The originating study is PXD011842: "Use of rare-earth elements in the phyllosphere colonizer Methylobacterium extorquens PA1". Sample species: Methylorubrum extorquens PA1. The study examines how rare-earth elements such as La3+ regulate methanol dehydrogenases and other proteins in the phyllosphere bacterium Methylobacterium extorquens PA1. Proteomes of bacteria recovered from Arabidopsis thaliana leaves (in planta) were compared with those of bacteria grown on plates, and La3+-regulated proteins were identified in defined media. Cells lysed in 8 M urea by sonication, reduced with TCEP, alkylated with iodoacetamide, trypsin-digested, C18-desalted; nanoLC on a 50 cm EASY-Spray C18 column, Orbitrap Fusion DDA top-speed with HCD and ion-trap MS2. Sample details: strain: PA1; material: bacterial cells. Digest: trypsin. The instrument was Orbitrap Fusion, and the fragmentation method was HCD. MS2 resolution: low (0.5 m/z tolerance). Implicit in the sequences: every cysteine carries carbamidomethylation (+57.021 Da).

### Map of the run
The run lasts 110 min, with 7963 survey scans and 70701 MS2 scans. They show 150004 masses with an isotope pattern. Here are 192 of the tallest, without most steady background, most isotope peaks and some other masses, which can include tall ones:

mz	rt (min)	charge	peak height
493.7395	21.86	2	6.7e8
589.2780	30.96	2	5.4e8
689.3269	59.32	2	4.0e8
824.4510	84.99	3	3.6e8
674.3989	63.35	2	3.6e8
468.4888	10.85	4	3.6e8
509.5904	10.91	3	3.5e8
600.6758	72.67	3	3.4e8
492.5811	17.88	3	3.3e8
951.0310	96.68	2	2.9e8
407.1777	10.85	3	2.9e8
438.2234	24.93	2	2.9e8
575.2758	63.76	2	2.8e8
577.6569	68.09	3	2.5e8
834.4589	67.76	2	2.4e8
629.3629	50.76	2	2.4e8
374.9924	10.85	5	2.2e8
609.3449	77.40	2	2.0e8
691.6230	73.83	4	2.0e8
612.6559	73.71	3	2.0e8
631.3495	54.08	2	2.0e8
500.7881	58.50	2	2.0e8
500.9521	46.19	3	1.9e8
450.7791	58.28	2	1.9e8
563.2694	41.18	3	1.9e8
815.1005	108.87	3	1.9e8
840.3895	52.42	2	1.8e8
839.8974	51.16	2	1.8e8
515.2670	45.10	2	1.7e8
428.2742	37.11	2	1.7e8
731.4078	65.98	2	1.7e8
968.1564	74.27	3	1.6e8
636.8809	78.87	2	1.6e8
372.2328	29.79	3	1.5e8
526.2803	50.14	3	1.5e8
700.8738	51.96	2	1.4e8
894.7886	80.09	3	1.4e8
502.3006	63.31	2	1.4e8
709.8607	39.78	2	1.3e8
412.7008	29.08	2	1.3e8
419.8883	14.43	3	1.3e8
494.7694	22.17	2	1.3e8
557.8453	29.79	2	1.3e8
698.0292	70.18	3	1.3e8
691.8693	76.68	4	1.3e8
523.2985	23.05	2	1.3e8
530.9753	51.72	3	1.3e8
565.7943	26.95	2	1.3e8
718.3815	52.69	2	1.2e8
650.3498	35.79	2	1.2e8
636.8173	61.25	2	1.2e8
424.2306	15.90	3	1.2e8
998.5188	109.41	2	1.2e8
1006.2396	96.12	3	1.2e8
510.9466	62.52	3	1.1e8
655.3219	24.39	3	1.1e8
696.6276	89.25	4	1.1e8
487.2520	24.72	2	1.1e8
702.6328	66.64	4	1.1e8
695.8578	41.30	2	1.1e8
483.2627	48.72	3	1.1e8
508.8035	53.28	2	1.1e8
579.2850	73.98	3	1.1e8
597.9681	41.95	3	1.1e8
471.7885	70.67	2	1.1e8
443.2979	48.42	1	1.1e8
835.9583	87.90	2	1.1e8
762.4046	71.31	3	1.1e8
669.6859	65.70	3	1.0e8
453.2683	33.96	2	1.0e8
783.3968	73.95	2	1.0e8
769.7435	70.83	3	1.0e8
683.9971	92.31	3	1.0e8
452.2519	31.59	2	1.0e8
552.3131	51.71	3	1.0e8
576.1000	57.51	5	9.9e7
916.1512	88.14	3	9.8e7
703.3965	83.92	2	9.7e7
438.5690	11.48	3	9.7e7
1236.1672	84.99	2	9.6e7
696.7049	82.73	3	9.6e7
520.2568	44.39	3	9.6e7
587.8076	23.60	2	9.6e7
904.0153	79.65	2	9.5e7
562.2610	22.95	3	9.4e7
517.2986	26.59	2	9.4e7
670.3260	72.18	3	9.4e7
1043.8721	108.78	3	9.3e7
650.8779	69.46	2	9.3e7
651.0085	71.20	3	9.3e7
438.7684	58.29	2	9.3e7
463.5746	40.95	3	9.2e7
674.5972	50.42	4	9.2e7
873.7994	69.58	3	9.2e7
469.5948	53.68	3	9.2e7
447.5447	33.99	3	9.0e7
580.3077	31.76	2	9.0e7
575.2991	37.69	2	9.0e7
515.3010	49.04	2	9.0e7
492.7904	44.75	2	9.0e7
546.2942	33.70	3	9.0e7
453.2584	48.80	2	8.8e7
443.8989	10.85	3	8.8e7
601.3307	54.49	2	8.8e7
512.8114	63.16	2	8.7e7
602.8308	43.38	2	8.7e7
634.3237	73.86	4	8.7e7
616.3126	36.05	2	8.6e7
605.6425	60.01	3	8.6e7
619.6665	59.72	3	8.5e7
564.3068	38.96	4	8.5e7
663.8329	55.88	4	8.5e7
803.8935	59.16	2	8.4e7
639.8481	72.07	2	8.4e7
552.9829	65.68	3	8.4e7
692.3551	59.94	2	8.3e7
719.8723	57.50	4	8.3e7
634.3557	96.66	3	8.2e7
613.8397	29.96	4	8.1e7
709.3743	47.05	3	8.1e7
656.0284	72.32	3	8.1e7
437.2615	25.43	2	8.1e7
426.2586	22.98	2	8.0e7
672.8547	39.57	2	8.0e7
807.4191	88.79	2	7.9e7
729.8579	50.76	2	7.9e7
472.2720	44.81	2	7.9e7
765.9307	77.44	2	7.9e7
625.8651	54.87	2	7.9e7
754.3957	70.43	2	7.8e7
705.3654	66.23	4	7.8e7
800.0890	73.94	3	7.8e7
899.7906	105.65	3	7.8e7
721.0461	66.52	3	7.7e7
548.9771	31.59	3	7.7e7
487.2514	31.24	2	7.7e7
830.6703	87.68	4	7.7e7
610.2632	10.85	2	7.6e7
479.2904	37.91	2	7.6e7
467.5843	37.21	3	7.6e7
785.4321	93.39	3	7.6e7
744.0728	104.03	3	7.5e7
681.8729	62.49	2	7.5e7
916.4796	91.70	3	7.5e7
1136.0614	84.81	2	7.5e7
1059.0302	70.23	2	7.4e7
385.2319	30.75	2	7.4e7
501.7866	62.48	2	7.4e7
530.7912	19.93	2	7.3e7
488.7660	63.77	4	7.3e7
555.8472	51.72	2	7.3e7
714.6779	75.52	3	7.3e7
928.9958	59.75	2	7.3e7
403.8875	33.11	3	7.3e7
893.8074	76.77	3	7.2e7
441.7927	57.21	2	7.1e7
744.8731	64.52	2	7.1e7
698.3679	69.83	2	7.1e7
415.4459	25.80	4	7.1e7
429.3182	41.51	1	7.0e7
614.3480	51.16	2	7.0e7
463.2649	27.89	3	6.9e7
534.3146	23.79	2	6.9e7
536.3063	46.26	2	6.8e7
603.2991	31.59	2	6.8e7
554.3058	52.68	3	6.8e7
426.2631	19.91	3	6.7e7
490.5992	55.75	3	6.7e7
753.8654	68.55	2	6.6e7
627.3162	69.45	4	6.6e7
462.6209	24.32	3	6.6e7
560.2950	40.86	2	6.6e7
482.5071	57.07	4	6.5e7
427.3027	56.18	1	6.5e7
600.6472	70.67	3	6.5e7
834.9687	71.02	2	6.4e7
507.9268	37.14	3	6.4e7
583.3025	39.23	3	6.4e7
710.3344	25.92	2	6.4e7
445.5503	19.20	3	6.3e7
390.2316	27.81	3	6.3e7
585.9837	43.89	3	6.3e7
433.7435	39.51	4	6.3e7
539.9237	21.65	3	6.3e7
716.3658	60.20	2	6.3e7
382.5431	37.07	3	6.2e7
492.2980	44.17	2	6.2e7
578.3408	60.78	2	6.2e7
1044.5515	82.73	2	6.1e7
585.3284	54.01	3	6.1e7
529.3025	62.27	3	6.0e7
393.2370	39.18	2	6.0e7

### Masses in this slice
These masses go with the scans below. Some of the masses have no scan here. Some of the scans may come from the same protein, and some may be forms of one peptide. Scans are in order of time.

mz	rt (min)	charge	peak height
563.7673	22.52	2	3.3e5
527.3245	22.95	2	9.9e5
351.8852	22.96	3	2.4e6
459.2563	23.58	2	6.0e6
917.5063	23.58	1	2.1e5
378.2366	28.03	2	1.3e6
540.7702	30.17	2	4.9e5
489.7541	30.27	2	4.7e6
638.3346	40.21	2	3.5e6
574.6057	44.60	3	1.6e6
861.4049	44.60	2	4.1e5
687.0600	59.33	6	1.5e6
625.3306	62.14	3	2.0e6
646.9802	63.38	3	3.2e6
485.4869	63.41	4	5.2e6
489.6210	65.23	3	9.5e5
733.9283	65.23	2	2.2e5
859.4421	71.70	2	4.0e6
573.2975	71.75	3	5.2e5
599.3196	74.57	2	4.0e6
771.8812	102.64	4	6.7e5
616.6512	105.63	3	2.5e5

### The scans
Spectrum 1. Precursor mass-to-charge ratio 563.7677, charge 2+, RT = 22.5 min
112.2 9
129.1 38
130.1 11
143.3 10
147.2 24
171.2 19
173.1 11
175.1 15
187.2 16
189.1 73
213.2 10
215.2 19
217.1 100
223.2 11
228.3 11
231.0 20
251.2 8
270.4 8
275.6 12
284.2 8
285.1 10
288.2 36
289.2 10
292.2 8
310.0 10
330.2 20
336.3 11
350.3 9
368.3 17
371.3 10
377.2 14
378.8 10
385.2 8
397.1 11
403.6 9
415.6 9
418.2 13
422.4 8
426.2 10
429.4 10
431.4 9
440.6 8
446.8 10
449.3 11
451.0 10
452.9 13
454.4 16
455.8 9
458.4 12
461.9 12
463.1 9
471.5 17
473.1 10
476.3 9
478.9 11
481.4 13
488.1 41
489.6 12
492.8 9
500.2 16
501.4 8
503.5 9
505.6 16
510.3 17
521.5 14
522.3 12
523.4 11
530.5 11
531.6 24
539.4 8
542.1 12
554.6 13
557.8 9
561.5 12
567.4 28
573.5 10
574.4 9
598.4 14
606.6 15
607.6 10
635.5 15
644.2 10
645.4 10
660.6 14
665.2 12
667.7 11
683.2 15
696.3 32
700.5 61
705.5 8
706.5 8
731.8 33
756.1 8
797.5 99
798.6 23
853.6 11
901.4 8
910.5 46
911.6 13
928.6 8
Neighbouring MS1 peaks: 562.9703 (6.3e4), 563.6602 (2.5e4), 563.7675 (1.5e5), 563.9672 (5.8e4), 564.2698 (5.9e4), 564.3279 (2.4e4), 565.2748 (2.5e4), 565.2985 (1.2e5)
Possible sequences:
1) SEITEEQYK [highly likely, 85%]
Annotated peaks: 129.1: y1-H2O | 147.2: y1 | 189.1: a2 | 217.1: b2 | 292.2: y2-H2O | 330.2: b3 | 696.3: y5 | 797.5: y6 | 798.6: y6 13C | 910.5: y7 | 911.6: y7 13C

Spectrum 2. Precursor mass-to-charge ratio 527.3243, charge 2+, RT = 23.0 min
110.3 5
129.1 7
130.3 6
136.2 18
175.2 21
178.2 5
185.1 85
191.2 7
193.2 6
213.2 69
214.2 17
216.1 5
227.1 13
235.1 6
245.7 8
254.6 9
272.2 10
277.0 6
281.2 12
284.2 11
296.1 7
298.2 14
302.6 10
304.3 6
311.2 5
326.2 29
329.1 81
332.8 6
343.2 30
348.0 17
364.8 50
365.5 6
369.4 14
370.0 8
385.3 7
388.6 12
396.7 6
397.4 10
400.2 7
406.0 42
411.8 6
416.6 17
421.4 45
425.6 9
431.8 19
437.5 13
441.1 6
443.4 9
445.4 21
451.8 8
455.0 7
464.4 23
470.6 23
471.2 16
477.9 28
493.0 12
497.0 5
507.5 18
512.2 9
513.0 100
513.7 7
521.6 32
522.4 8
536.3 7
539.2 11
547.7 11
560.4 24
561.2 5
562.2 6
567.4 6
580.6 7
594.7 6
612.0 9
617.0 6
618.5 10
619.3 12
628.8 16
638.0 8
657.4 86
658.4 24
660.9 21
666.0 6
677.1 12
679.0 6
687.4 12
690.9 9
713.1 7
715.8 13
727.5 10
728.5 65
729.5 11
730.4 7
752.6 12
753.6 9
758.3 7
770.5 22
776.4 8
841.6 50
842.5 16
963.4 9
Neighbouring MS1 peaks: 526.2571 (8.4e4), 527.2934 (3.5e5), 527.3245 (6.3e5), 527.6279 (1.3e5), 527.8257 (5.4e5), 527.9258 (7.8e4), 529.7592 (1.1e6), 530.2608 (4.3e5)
Possible sequences:
1) VLIAPDKAAR [almost certain, 99%]
Annotated peaks: 175.2: y1 | 185.1: a2 | 213.2: b2 | 298.2: a3 | 326.2: b3 | 329.1: y6 2+ | 364.8: y7 2+ | 369.4: a4 or b7 2+ | 397.4: b4 | 421.4: y8 2+ | 445.4: y4 | 477.9: y9 2+ | 560.4: y5 | 657.4: y6 | 658.4: y6 13C | 728.5: y7 | 729.5: y7 13C | 841.6: y8 | 842.5: y8 13C

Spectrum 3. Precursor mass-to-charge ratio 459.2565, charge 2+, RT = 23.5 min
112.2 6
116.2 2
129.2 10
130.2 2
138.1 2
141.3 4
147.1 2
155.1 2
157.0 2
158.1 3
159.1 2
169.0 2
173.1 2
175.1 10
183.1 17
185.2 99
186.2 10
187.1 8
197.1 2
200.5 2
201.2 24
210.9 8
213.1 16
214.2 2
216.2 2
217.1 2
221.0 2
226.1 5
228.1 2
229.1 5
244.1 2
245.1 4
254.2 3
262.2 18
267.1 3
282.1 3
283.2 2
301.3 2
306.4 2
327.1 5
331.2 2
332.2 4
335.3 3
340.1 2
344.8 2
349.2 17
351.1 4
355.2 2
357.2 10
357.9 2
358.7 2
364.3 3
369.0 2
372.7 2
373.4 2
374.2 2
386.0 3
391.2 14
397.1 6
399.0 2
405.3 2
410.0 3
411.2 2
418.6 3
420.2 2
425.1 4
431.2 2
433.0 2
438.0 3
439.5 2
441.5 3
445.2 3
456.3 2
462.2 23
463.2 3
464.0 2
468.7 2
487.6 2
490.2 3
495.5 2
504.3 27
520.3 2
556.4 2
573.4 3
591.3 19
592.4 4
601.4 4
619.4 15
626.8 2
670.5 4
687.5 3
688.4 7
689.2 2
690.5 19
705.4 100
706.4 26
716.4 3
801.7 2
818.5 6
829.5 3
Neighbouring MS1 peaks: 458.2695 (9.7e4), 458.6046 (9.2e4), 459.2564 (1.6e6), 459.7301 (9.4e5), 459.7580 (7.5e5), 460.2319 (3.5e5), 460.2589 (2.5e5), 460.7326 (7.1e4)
Possible sequences:
1) VINELSSR [almost certain, 99%]
Annotated peaks: 158.1: y1-NH3 | 175.1: y1 | 185.2: a2 | 213.1: b2 | 244.1: y2-H2O | 245.1: y2-NH3 | 262.2: y2 | 327.1: b3 | 332.2: y3-NH3 | 349.2: y3 | 445.2: y4-NH3 | 462.2: y4 | 463.2: y4 13C | 573.4: y5-H2O | 591.3: y5 | 592.4: y5 13C | 688.4: y6-NH3 | 689.2: y6-NH3 13C | 705.4: y6 | 706.4: y6 13C | 818.5: y7

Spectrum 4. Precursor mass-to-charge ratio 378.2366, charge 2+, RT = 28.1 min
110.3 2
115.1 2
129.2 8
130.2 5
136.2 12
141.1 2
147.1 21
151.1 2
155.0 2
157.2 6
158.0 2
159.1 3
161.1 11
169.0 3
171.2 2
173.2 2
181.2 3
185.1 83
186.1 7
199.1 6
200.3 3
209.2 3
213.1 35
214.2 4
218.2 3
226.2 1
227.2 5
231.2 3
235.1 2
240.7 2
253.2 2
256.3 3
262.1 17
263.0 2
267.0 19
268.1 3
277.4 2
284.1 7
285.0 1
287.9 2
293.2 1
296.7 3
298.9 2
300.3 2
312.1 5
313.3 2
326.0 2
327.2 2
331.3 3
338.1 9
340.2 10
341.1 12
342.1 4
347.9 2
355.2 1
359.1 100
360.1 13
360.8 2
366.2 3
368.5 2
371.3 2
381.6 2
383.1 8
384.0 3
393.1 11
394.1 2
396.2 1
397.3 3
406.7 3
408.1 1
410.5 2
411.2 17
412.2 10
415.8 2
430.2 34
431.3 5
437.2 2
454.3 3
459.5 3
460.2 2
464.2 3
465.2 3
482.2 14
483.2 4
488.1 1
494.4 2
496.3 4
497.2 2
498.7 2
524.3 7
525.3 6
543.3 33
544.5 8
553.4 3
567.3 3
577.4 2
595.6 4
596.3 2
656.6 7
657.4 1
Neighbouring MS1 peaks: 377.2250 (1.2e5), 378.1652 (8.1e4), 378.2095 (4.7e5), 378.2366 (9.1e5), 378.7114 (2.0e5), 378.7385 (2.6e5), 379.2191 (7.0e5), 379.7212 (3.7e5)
Compared with scan 2, the neutral mass is about 298.18 Da lighter. Recurring here: scan 2's b2 and b4. Moved by the same mass: scan 2's y4 to 147.1 (y1 here), y5 to 262.1 (y2 here), y6 to 359.1 (y3 here), y7 to 430.2 (y4 here), y8 to 543.3 (y5 here).
Possible sequences:
1) VLIAPDK [almost certain, 99%]
Annotated peaks: 147.1: y1 | 185.1: a2 | 213.1: b2 | 262.1: y2 | 341.1: y3-H2O | 359.1: y3 | 360.1: y3 13C | 397.3: b4 | 430.2: y4 | 431.3: y4 13C | 543.3: y5 | 544.5: y5 13C

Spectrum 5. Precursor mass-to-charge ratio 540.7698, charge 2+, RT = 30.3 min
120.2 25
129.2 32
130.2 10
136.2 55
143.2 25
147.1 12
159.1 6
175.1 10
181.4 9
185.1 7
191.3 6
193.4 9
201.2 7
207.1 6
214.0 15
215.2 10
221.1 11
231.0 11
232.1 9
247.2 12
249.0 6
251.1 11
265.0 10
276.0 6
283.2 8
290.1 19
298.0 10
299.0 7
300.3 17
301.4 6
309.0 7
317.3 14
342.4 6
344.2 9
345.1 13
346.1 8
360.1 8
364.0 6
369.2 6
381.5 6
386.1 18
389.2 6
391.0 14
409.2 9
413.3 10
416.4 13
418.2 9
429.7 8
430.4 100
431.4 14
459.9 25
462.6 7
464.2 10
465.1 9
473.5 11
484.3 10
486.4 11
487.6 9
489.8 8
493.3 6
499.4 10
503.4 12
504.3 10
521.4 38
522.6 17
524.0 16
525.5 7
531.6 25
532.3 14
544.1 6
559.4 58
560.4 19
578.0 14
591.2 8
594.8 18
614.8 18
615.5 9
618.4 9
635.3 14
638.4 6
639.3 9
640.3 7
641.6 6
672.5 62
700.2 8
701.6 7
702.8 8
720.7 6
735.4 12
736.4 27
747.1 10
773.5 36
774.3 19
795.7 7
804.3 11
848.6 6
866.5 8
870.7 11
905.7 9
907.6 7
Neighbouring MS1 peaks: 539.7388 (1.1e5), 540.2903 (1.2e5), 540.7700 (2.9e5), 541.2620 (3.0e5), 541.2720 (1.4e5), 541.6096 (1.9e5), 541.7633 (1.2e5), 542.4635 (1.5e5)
Possible sequences:
1) GSYTLEPASR [almost certain, 98%]
Annotated peaks: 136.2: imm. Y | 175.1: y1 | 409.2: b4 | 430.4: y4 | 431.4: y4 13C | 559.4: y5 | 560.4: y5 13C | 672.5: y6 | 773.5: y7 | 774.3: y7 13C

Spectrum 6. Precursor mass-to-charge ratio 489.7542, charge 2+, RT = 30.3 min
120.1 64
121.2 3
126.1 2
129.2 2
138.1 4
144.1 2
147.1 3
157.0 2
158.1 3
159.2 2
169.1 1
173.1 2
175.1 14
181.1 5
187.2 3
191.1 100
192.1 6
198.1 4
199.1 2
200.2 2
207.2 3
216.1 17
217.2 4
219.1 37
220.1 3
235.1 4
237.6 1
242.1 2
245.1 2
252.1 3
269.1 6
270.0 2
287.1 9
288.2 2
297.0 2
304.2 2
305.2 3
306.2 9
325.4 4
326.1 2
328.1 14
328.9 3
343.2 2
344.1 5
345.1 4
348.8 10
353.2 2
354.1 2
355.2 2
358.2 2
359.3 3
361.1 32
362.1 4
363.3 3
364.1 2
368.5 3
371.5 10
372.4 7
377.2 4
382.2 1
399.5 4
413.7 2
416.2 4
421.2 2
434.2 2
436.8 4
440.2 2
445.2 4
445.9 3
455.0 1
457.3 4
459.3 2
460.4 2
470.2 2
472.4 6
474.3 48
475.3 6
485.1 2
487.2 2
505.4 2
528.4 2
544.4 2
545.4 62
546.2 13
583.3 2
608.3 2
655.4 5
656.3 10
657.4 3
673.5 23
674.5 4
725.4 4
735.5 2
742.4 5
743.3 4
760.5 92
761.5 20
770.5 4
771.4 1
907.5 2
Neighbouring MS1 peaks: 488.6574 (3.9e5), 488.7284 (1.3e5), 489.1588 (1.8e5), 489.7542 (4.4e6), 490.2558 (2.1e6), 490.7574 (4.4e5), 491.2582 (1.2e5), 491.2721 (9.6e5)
Possible sequences:
1) AFSQALGER [almost certain, 99%]
Annotated peaks: 120.1: imm. F | 158.1: y1-NH3 | 175.1: y1 | 191.1: a2 | 219.1: b2 | 287.1: y2-NH3 | 306.2: b3 | 361.1: y3 | 362.1: y3 13C | 416.2: b4-H2O | 434.2: b4 | 457.3: y4-NH3 | 474.3: y4 | 475.3: y4 13C | 487.2: b5-H2O | 545.4: y5 | 546.2: y5 13C | 655.4: y6-H2O | 656.3: y6-NH3 | 673.5: y6 | 674.5: y6 13C | 742.4: y7-H2O | 760.5: y7 | 761.5: y7 13C

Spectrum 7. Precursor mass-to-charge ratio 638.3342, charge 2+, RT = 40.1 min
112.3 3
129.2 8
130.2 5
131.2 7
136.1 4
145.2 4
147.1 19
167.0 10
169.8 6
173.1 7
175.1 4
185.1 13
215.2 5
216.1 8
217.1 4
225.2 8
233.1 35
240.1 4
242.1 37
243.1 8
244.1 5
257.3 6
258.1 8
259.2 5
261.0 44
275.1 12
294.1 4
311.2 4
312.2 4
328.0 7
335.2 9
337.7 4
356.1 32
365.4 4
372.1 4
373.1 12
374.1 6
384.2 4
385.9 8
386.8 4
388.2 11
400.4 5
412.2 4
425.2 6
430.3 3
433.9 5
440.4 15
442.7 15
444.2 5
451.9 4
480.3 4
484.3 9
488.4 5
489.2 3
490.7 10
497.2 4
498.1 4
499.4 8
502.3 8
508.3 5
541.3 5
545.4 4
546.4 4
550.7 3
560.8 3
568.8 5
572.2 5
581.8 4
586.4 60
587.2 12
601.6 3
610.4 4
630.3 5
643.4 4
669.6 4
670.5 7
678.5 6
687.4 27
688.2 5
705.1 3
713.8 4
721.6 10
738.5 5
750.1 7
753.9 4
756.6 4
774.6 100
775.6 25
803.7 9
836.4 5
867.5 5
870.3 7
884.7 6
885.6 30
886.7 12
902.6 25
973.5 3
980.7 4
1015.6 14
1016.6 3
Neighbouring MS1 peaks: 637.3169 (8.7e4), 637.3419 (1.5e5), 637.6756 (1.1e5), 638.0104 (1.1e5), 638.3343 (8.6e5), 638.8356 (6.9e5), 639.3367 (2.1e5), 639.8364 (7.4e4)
Possible sequences:
1) EMLQSTPTLQK [almost certain, 99%]
Annotated peaks: 129.2: y1-H2O | 147.1: y1 | 233.1: a2 | 261.0: b2 | 275.1: y2 | 335.2: y6-H2O 2+ | 356.1: b3-H2O | 388.2: y3 or y7 2+ | 442.7: y8-H2O 2+ | 484.3: b4-H2O | 499.4: y9-H2O 2+ | 502.3: b4 | 586.4: y5 | 687.4: y6 | 774.6: y7 | 775.6: y7 13C | 870.3: b8-H2O | 885.6: y8-NH3 | 886.7: y8-NH3 13C | 902.6: y8 | 1015.6: y9 | 1016.6: y9 13C

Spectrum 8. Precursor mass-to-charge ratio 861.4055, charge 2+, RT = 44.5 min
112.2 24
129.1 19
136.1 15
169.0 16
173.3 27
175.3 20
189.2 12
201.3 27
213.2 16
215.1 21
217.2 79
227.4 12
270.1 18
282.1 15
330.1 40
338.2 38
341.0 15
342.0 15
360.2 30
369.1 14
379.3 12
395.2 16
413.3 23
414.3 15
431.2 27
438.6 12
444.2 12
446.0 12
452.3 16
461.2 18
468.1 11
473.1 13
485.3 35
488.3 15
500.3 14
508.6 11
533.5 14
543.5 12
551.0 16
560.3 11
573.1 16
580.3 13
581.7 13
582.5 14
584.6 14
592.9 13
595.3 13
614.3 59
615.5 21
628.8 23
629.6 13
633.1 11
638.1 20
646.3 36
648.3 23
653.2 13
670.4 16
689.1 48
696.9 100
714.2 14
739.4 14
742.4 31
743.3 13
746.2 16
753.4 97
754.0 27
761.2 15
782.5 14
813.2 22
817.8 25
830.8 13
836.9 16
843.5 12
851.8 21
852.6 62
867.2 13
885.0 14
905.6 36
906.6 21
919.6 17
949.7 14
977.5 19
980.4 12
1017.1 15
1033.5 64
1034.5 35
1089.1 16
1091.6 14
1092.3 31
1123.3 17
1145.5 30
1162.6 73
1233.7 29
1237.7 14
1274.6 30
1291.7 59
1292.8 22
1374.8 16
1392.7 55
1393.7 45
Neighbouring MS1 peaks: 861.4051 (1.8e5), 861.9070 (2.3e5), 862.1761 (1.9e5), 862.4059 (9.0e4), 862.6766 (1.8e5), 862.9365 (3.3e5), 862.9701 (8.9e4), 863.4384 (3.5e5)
Compared with scan 1, the neutral mass is about 595.28 Da heavier. Shared peaks include scan 1's b2 and b3. Moved by the same mass: scan 1's y1 to 742.4 (y5 here), y5 to 1291.7 (y9 here), y6 to 1392.7 (y10 here).
Possible sequences:
1) SEITEEQYKEFYR [almost certain, 99%]
Annotated peaks: 136.1: imm. Y | 175.3: y1 | 189.2: a2 | 217.2: b2 | 330.1: b3 | 338.2: y2 | 413.3: b4-H2O | 431.2: b4 | 485.3: y3 | 560.3: b5 | 614.3: y4 | 615.5: y4 13C | 646.3: y9 2+ | 696.9: y10 2+ | 742.4: y5 | 743.3: y5 13C | 753.4: y11 2+ | 852.6: precursor-H2O 2+ | 905.6: y6 | 906.6: y6 13C | 980.4: b8 | 1033.5: y7 | 1034.5: y7 13C | 1145.5: y8-NH3 | 1162.6: y8 | 1237.7: b10 | 1274.6: y9-NH3 | 1291.7: y9 | 1292.8: y9 13C | 1392.7: y10 | 1393.7: y10 13C

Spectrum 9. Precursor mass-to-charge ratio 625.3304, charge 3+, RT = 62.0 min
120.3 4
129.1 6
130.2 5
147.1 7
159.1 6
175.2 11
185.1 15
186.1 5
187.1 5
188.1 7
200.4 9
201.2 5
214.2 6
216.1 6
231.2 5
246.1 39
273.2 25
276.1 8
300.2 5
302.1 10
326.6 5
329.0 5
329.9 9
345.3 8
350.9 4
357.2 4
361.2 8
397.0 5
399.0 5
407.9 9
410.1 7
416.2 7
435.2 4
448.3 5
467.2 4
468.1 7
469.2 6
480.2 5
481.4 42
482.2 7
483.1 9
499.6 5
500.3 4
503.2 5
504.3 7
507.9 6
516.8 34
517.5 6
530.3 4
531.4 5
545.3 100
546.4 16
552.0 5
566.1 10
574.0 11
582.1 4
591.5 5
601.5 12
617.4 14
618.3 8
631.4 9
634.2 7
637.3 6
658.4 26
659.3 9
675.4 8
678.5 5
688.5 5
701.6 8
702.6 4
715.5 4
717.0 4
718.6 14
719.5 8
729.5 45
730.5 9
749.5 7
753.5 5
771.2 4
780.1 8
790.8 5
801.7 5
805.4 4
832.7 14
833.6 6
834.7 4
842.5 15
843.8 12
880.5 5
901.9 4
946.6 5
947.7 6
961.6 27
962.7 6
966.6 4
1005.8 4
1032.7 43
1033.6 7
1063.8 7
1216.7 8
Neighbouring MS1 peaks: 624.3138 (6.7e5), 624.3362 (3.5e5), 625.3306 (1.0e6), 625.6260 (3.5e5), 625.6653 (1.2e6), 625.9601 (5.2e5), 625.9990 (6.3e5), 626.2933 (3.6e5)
Possible sequences:
1) RFEALTNEALALPSDAR [almost certain, 99%]
Annotated peaks: 120.3: imm. F | 175.2: y1 | 246.1: y2 | 273.2: y5 2+ | 276.1: a2 | 329.9: y6 2+ | 361.2: y3 | 448.3: y4 | 481.4: b8 2+ | 504.3: b4 | 516.8: b9 2+ | 545.3: y5 | 546.4: y5 13C | 617.4: b5 | 618.3: b5 13C | 658.4: y6 | 659.3: y6 13C | 718.6: b6 | 719.5: b6 13C | 729.5: y7 | 730.5: y7 13C | 832.7: b7 | 833.6: b7 13C | 842.5: y8 | 961.6: b8 | 962.7: b8 13C | 1032.7: b9 | 1033.6: b9 13C | 1216.7: b11

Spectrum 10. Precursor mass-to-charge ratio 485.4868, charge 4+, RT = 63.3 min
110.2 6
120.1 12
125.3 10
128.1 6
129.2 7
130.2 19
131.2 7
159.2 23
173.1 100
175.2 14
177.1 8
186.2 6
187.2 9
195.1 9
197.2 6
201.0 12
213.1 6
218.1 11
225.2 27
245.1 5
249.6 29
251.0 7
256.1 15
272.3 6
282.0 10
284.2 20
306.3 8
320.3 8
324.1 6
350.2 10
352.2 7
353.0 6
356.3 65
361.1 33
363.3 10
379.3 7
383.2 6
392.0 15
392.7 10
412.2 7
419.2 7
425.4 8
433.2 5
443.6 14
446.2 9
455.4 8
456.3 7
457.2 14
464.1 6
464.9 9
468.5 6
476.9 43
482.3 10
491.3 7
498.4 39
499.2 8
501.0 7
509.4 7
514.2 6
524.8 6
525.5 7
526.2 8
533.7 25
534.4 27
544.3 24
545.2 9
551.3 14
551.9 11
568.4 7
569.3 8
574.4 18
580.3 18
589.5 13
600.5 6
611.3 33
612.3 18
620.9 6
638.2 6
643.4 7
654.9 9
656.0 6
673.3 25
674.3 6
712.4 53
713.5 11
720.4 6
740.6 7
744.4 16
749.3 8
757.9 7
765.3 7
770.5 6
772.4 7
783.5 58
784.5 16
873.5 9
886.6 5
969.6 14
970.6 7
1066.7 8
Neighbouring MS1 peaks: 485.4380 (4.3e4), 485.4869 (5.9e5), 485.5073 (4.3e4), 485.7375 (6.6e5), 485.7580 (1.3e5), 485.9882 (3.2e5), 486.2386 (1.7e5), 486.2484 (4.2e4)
Possible sequences:
1) TVSHGFDEPWATLHWR [almost certain, 99%]
Annotated peaks: 110.2: imm. H | 120.1: imm. F | 159.2: imm. W | 173.1: a2 | 175.2: y1 | 201.0: b2 | 249.6: y3 2+ | 356.3: y8 3+ | 361.1: y2 | 476.9: b9-H2O 2+ | 482.3: b5 | 498.4: y3 | 499.2: y3 13C | 533.7: y8 2+ | 611.3: y4 | 612.3: y4 13C | 712.4: y5 | 713.5: y5 13C | 744.4: b7 | 757.9: y12 2+ | 783.5: y6 | 784.5: y6 13C | 873.5: b8 | 969.6: y7 | 1066.7: y8

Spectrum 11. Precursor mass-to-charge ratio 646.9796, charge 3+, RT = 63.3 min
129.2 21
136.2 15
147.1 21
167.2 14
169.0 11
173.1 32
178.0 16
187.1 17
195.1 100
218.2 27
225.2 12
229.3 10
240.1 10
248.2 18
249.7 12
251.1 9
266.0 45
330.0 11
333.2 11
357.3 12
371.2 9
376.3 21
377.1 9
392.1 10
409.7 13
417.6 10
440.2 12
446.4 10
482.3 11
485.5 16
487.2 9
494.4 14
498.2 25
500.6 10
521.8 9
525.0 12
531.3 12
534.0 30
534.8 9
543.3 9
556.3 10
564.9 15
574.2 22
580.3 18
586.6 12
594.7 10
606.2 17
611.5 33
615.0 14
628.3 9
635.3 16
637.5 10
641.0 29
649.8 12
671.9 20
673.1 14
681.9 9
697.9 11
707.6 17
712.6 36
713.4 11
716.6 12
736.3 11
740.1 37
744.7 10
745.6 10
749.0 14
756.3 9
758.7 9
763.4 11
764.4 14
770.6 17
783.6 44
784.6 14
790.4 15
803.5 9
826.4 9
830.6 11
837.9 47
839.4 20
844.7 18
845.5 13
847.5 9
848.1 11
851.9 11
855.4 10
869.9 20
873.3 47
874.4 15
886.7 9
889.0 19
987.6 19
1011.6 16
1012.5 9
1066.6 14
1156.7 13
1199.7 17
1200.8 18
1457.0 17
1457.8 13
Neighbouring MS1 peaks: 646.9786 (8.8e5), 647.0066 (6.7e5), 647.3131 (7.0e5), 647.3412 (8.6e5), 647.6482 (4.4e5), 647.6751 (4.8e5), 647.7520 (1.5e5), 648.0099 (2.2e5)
Same neutral mass as scan 10, at another charge and at about the same time. The peaks in common include that scan's b5, y3, y4, y5, y6, y8 and y8 2+.
Possible sequences:
1) TVSHGFDEPWATLHWR [almost certain, 99%]
Annotated peaks: 173.1: a2 | 482.3: b5 | 498.2: y3 | 534.0: y8 2+ | 611.5: y4 | 712.6: y5 | 713.4: y5 13C | 783.6: y6 | 784.6: y6 13C | 1066.6: y8 | 1156.7: b10

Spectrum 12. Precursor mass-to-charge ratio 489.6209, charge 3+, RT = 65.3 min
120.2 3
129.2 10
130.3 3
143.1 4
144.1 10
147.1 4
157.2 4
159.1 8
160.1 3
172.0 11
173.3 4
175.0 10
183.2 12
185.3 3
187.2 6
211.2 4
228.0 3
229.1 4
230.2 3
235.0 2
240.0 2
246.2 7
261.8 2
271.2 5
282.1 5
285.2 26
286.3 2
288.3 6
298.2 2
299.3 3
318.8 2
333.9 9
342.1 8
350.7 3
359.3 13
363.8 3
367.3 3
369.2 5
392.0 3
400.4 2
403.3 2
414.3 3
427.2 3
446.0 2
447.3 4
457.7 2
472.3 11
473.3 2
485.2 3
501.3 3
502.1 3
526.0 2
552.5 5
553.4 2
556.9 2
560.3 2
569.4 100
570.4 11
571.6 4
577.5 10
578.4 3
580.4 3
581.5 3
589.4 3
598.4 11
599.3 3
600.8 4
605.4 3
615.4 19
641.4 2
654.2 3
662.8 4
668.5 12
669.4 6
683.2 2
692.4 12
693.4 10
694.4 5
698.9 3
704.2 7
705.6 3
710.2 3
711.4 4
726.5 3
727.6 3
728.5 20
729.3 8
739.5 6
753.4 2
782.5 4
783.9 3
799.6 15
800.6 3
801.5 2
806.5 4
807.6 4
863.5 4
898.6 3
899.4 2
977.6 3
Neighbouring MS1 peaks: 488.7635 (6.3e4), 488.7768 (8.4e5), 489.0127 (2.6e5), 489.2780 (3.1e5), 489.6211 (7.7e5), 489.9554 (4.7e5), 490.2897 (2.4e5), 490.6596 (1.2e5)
Possible sequences:
1) KWADNIAVPIAIR [almost certain, 99%]
Annotated peaks: 159.1: imm. W | 175.0: y1 | 285.2: y5 2+ | 288.3: y2 | 298.2: b2-NH3 | 359.3: y3 | 472.3: y4 | 501.3: b4 | 569.4: y5 | 570.4: y5 13C | 598.4: b5-NH3 | 599.3: b5-NH3 13C | 615.4: b5 | 668.5: y6 | 669.4: y6 13C | 728.5: b6 | 729.3: b6 13C | 739.5: y7 | 799.6: b7 | 800.6: b7 13C | 898.6: b8

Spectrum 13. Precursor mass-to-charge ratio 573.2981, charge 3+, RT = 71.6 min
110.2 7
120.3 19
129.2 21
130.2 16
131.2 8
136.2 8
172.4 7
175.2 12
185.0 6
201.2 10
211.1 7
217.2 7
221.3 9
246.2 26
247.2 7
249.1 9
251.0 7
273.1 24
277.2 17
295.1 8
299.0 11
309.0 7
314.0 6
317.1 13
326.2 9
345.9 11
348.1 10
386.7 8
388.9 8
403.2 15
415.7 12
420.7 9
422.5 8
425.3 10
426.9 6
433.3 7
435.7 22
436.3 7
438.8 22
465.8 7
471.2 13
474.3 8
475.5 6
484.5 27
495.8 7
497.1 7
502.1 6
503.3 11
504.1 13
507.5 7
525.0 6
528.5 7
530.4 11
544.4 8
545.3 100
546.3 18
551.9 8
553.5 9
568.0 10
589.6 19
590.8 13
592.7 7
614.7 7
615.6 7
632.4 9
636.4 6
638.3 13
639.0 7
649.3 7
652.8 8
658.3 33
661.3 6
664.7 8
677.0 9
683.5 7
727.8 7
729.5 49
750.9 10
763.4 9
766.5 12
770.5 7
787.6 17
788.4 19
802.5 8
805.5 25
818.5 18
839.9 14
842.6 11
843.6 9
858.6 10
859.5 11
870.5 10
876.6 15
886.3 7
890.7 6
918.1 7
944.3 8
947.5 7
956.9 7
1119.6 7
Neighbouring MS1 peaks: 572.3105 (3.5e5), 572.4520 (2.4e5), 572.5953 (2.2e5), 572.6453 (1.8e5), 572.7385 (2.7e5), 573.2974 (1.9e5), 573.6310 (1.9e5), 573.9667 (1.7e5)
Against scan 9, the neutral mass is about 156.10 Da lighter. Recurring here: scan 9's y1, y2, y5, y6, y7 and y8. Shifted by that mass, divided by the ion's charge: that scan's b4 to 348.1 (b3 here), b8 to 805.5 (b7 here), b9 to 876.6 (b8 here), b9 2+ to 438.8 (b8 2+ here).
Possible sequences:
1) FEALTNEALALPSDAR [almost certain, 99%]
Annotated peaks: 175.2: y1 | 246.2: y2 | 249.1: a2 | 277.2: b2 | 348.1: b3 | 433.3: a4 | 438.8: b8 2+ | 545.3: y5 | 546.3: y5 13C | 658.3: y6 | 729.5: y7 | 763.4: b15-H2O 2+ | 788.4: b7-NH3 | 805.5: b7 | 842.6: y8 | 876.6: b8

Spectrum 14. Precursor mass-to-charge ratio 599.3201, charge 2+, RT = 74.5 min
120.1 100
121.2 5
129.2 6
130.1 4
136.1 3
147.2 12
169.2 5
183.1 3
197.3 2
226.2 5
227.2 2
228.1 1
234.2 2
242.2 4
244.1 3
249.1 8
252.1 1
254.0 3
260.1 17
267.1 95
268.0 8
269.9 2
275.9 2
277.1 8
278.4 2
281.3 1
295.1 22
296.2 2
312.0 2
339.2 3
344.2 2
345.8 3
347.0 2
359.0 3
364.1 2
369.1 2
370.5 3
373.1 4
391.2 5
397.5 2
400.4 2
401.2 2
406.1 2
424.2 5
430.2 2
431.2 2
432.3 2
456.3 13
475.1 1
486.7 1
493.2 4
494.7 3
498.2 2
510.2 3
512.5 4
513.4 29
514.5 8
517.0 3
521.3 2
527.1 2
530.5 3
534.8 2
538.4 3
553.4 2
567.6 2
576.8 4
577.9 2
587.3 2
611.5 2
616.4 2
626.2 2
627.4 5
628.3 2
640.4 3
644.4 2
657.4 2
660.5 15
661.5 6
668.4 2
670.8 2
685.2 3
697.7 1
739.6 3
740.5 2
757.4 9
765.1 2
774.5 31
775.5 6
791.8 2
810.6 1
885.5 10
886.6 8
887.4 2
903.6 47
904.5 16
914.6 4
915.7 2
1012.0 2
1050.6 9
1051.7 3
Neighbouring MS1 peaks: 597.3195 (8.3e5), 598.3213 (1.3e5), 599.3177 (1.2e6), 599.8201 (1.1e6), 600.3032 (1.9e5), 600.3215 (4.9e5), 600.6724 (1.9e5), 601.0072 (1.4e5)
Possible sequences:
1) FFENFGPVLK [almost certain, 99%]
Annotated peaks: 147.2: y1 | 242.2: y2-H2O | 260.1: y2 | 267.1: a2 | 277.1: b2-H2O | 295.1: b2 | 424.2: b3 | 456.3: y4 | 510.2: a4 | 513.4: y5 | 514.5: y5 13C | 521.3: b4-NH3 | 538.4: b4 | 660.5: y6 | 661.5: y6 13C | 757.4: y7-NH3 | 774.5: y7 | 775.5: y7 13C | 885.5: y8-H2O | 903.6: y8 | 904.5: y8 13C | 1050.6: y9 | 1051.7: y9 13C

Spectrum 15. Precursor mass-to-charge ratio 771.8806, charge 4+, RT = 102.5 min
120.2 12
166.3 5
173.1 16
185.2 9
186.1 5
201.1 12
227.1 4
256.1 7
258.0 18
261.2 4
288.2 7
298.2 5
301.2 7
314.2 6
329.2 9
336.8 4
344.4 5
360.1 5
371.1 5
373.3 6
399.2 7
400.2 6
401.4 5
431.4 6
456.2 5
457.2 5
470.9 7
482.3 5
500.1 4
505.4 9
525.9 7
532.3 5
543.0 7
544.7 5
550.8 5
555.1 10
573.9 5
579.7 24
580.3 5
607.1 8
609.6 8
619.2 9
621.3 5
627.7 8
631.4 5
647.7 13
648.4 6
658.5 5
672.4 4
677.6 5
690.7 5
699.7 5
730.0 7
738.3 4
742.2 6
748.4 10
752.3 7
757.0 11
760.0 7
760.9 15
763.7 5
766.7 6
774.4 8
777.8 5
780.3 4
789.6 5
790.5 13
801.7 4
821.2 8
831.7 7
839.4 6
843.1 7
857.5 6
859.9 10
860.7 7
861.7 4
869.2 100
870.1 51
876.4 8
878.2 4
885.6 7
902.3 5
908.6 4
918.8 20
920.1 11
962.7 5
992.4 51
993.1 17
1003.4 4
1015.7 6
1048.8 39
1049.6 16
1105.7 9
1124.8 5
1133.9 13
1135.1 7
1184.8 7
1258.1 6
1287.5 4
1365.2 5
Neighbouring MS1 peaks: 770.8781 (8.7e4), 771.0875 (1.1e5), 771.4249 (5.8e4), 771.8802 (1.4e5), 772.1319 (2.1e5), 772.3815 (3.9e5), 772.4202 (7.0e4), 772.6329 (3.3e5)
Possible sequences:
1) AEGALEFTGLLFVPSMKPFMPMEDDRR [almost certain, 99%]
Annotated peaks: 120.2: imm. F | 173.1: a2 | 201.1: b2 | 258.0: b3 | 329.2: b4 | 579.7: y14 3+ | 647.7: y10 2+ | 672.4: y5-H2O | 821.2: y6 | 859.9: y14-H2O 2+ | 869.2: y14 2+ | 876.4: b9 | 918.8: y15 2+ | 992.4: y16 2+ | 1048.8: y17 2+ | 1133.9: y19 2+

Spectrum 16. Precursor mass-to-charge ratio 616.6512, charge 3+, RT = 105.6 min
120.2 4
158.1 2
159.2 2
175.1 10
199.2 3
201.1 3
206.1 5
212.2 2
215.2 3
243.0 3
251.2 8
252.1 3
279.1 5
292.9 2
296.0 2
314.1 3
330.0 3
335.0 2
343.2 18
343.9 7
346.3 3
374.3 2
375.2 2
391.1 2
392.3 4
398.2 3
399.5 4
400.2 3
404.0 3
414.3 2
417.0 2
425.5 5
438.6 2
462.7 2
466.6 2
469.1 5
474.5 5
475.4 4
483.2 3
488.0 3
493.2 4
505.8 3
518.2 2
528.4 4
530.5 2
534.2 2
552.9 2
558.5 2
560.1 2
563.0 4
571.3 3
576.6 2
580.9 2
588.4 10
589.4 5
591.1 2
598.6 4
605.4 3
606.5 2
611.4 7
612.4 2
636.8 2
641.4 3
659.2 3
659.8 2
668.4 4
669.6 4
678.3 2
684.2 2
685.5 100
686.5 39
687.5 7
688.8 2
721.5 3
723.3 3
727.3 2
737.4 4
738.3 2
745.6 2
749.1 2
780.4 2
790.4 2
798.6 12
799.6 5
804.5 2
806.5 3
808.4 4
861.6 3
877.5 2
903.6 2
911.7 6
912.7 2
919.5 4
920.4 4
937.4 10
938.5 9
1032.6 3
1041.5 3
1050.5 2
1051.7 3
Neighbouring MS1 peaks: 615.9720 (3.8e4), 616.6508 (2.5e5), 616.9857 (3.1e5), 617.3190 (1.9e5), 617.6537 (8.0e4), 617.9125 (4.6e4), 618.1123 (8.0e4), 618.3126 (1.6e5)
Possible sequences:
1) MFITDEAELLPNWLR [almost certain, 99%]
Annotated peaks: 120.2: imm. F | 159.2: imm. W | 175.1: y1 | 251.2: a2 | 343.2: y5 2+ | 392.3: b3 | 493.2: b4 | 588.4: y4 | 589.4: y4 13C | 685.5: y5 | 686.5: y5 13C | 737.4: b6 | 738.3: b6 13C | 798.6: y6 | 799.6: y6 13C | 808.4: b7 | 911.7: y7 | 912.7: y7 13C | 937.4: b8 | 1050.5: b9

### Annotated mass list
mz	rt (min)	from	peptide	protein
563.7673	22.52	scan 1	SEITEEQYK	htpG
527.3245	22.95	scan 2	VLIAPDKAAR	htpG
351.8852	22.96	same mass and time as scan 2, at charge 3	VLIAPDKAAR	htpG
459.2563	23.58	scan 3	VINELSSR	htpG
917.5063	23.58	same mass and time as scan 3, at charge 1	VINELSSR	htpG
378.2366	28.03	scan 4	VLIAPDK	htpG
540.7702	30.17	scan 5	GSYTLEPASR	htpG
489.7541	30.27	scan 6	AFSQALGER	htpG
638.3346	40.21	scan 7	EMLQSTPTLQK	htpG
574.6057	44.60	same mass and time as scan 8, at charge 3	SEITEEQYKEFYR	htpG
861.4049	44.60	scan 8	SEITEEQYKEFYR	htpG
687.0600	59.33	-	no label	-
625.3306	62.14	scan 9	RFEALTNEALALPSDAR	htpG
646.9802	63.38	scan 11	TVSHGFDEPWATLHWR	htpG
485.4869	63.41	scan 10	TVSHGFDEPWATLHWR	htpG
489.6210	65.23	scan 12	KWADNIAVPIAIR	htpG
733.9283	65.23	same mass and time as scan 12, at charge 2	KWADNIAVPIAIR	htpG
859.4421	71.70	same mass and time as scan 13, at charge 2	FEALTNEALALPSDAR	htpG
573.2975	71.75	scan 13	FEALTNEALALPSDAR	htpG
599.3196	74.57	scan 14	FFENFGPVLK	htpG
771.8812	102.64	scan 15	AEGALEFTGLLFVPSMKPFMPMEDDRR	htpG
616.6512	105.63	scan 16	MFITDEAELLPNWLR	htpG

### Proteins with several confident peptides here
- Scans 1, 2, 3, 4, 5, 6, 7, 8, 9, 10, 11, 12, 13, 14, 15 and 16: 15 peptides of Chaperone protein HtpG (htpG, A9W1H7, Methylorubrum extorquens). These scans cover residues 48-74, 104-112, 163-172, 202-214, 235-290, 300-314, 332-342, 351-358 and 371-380 of its 626 residues.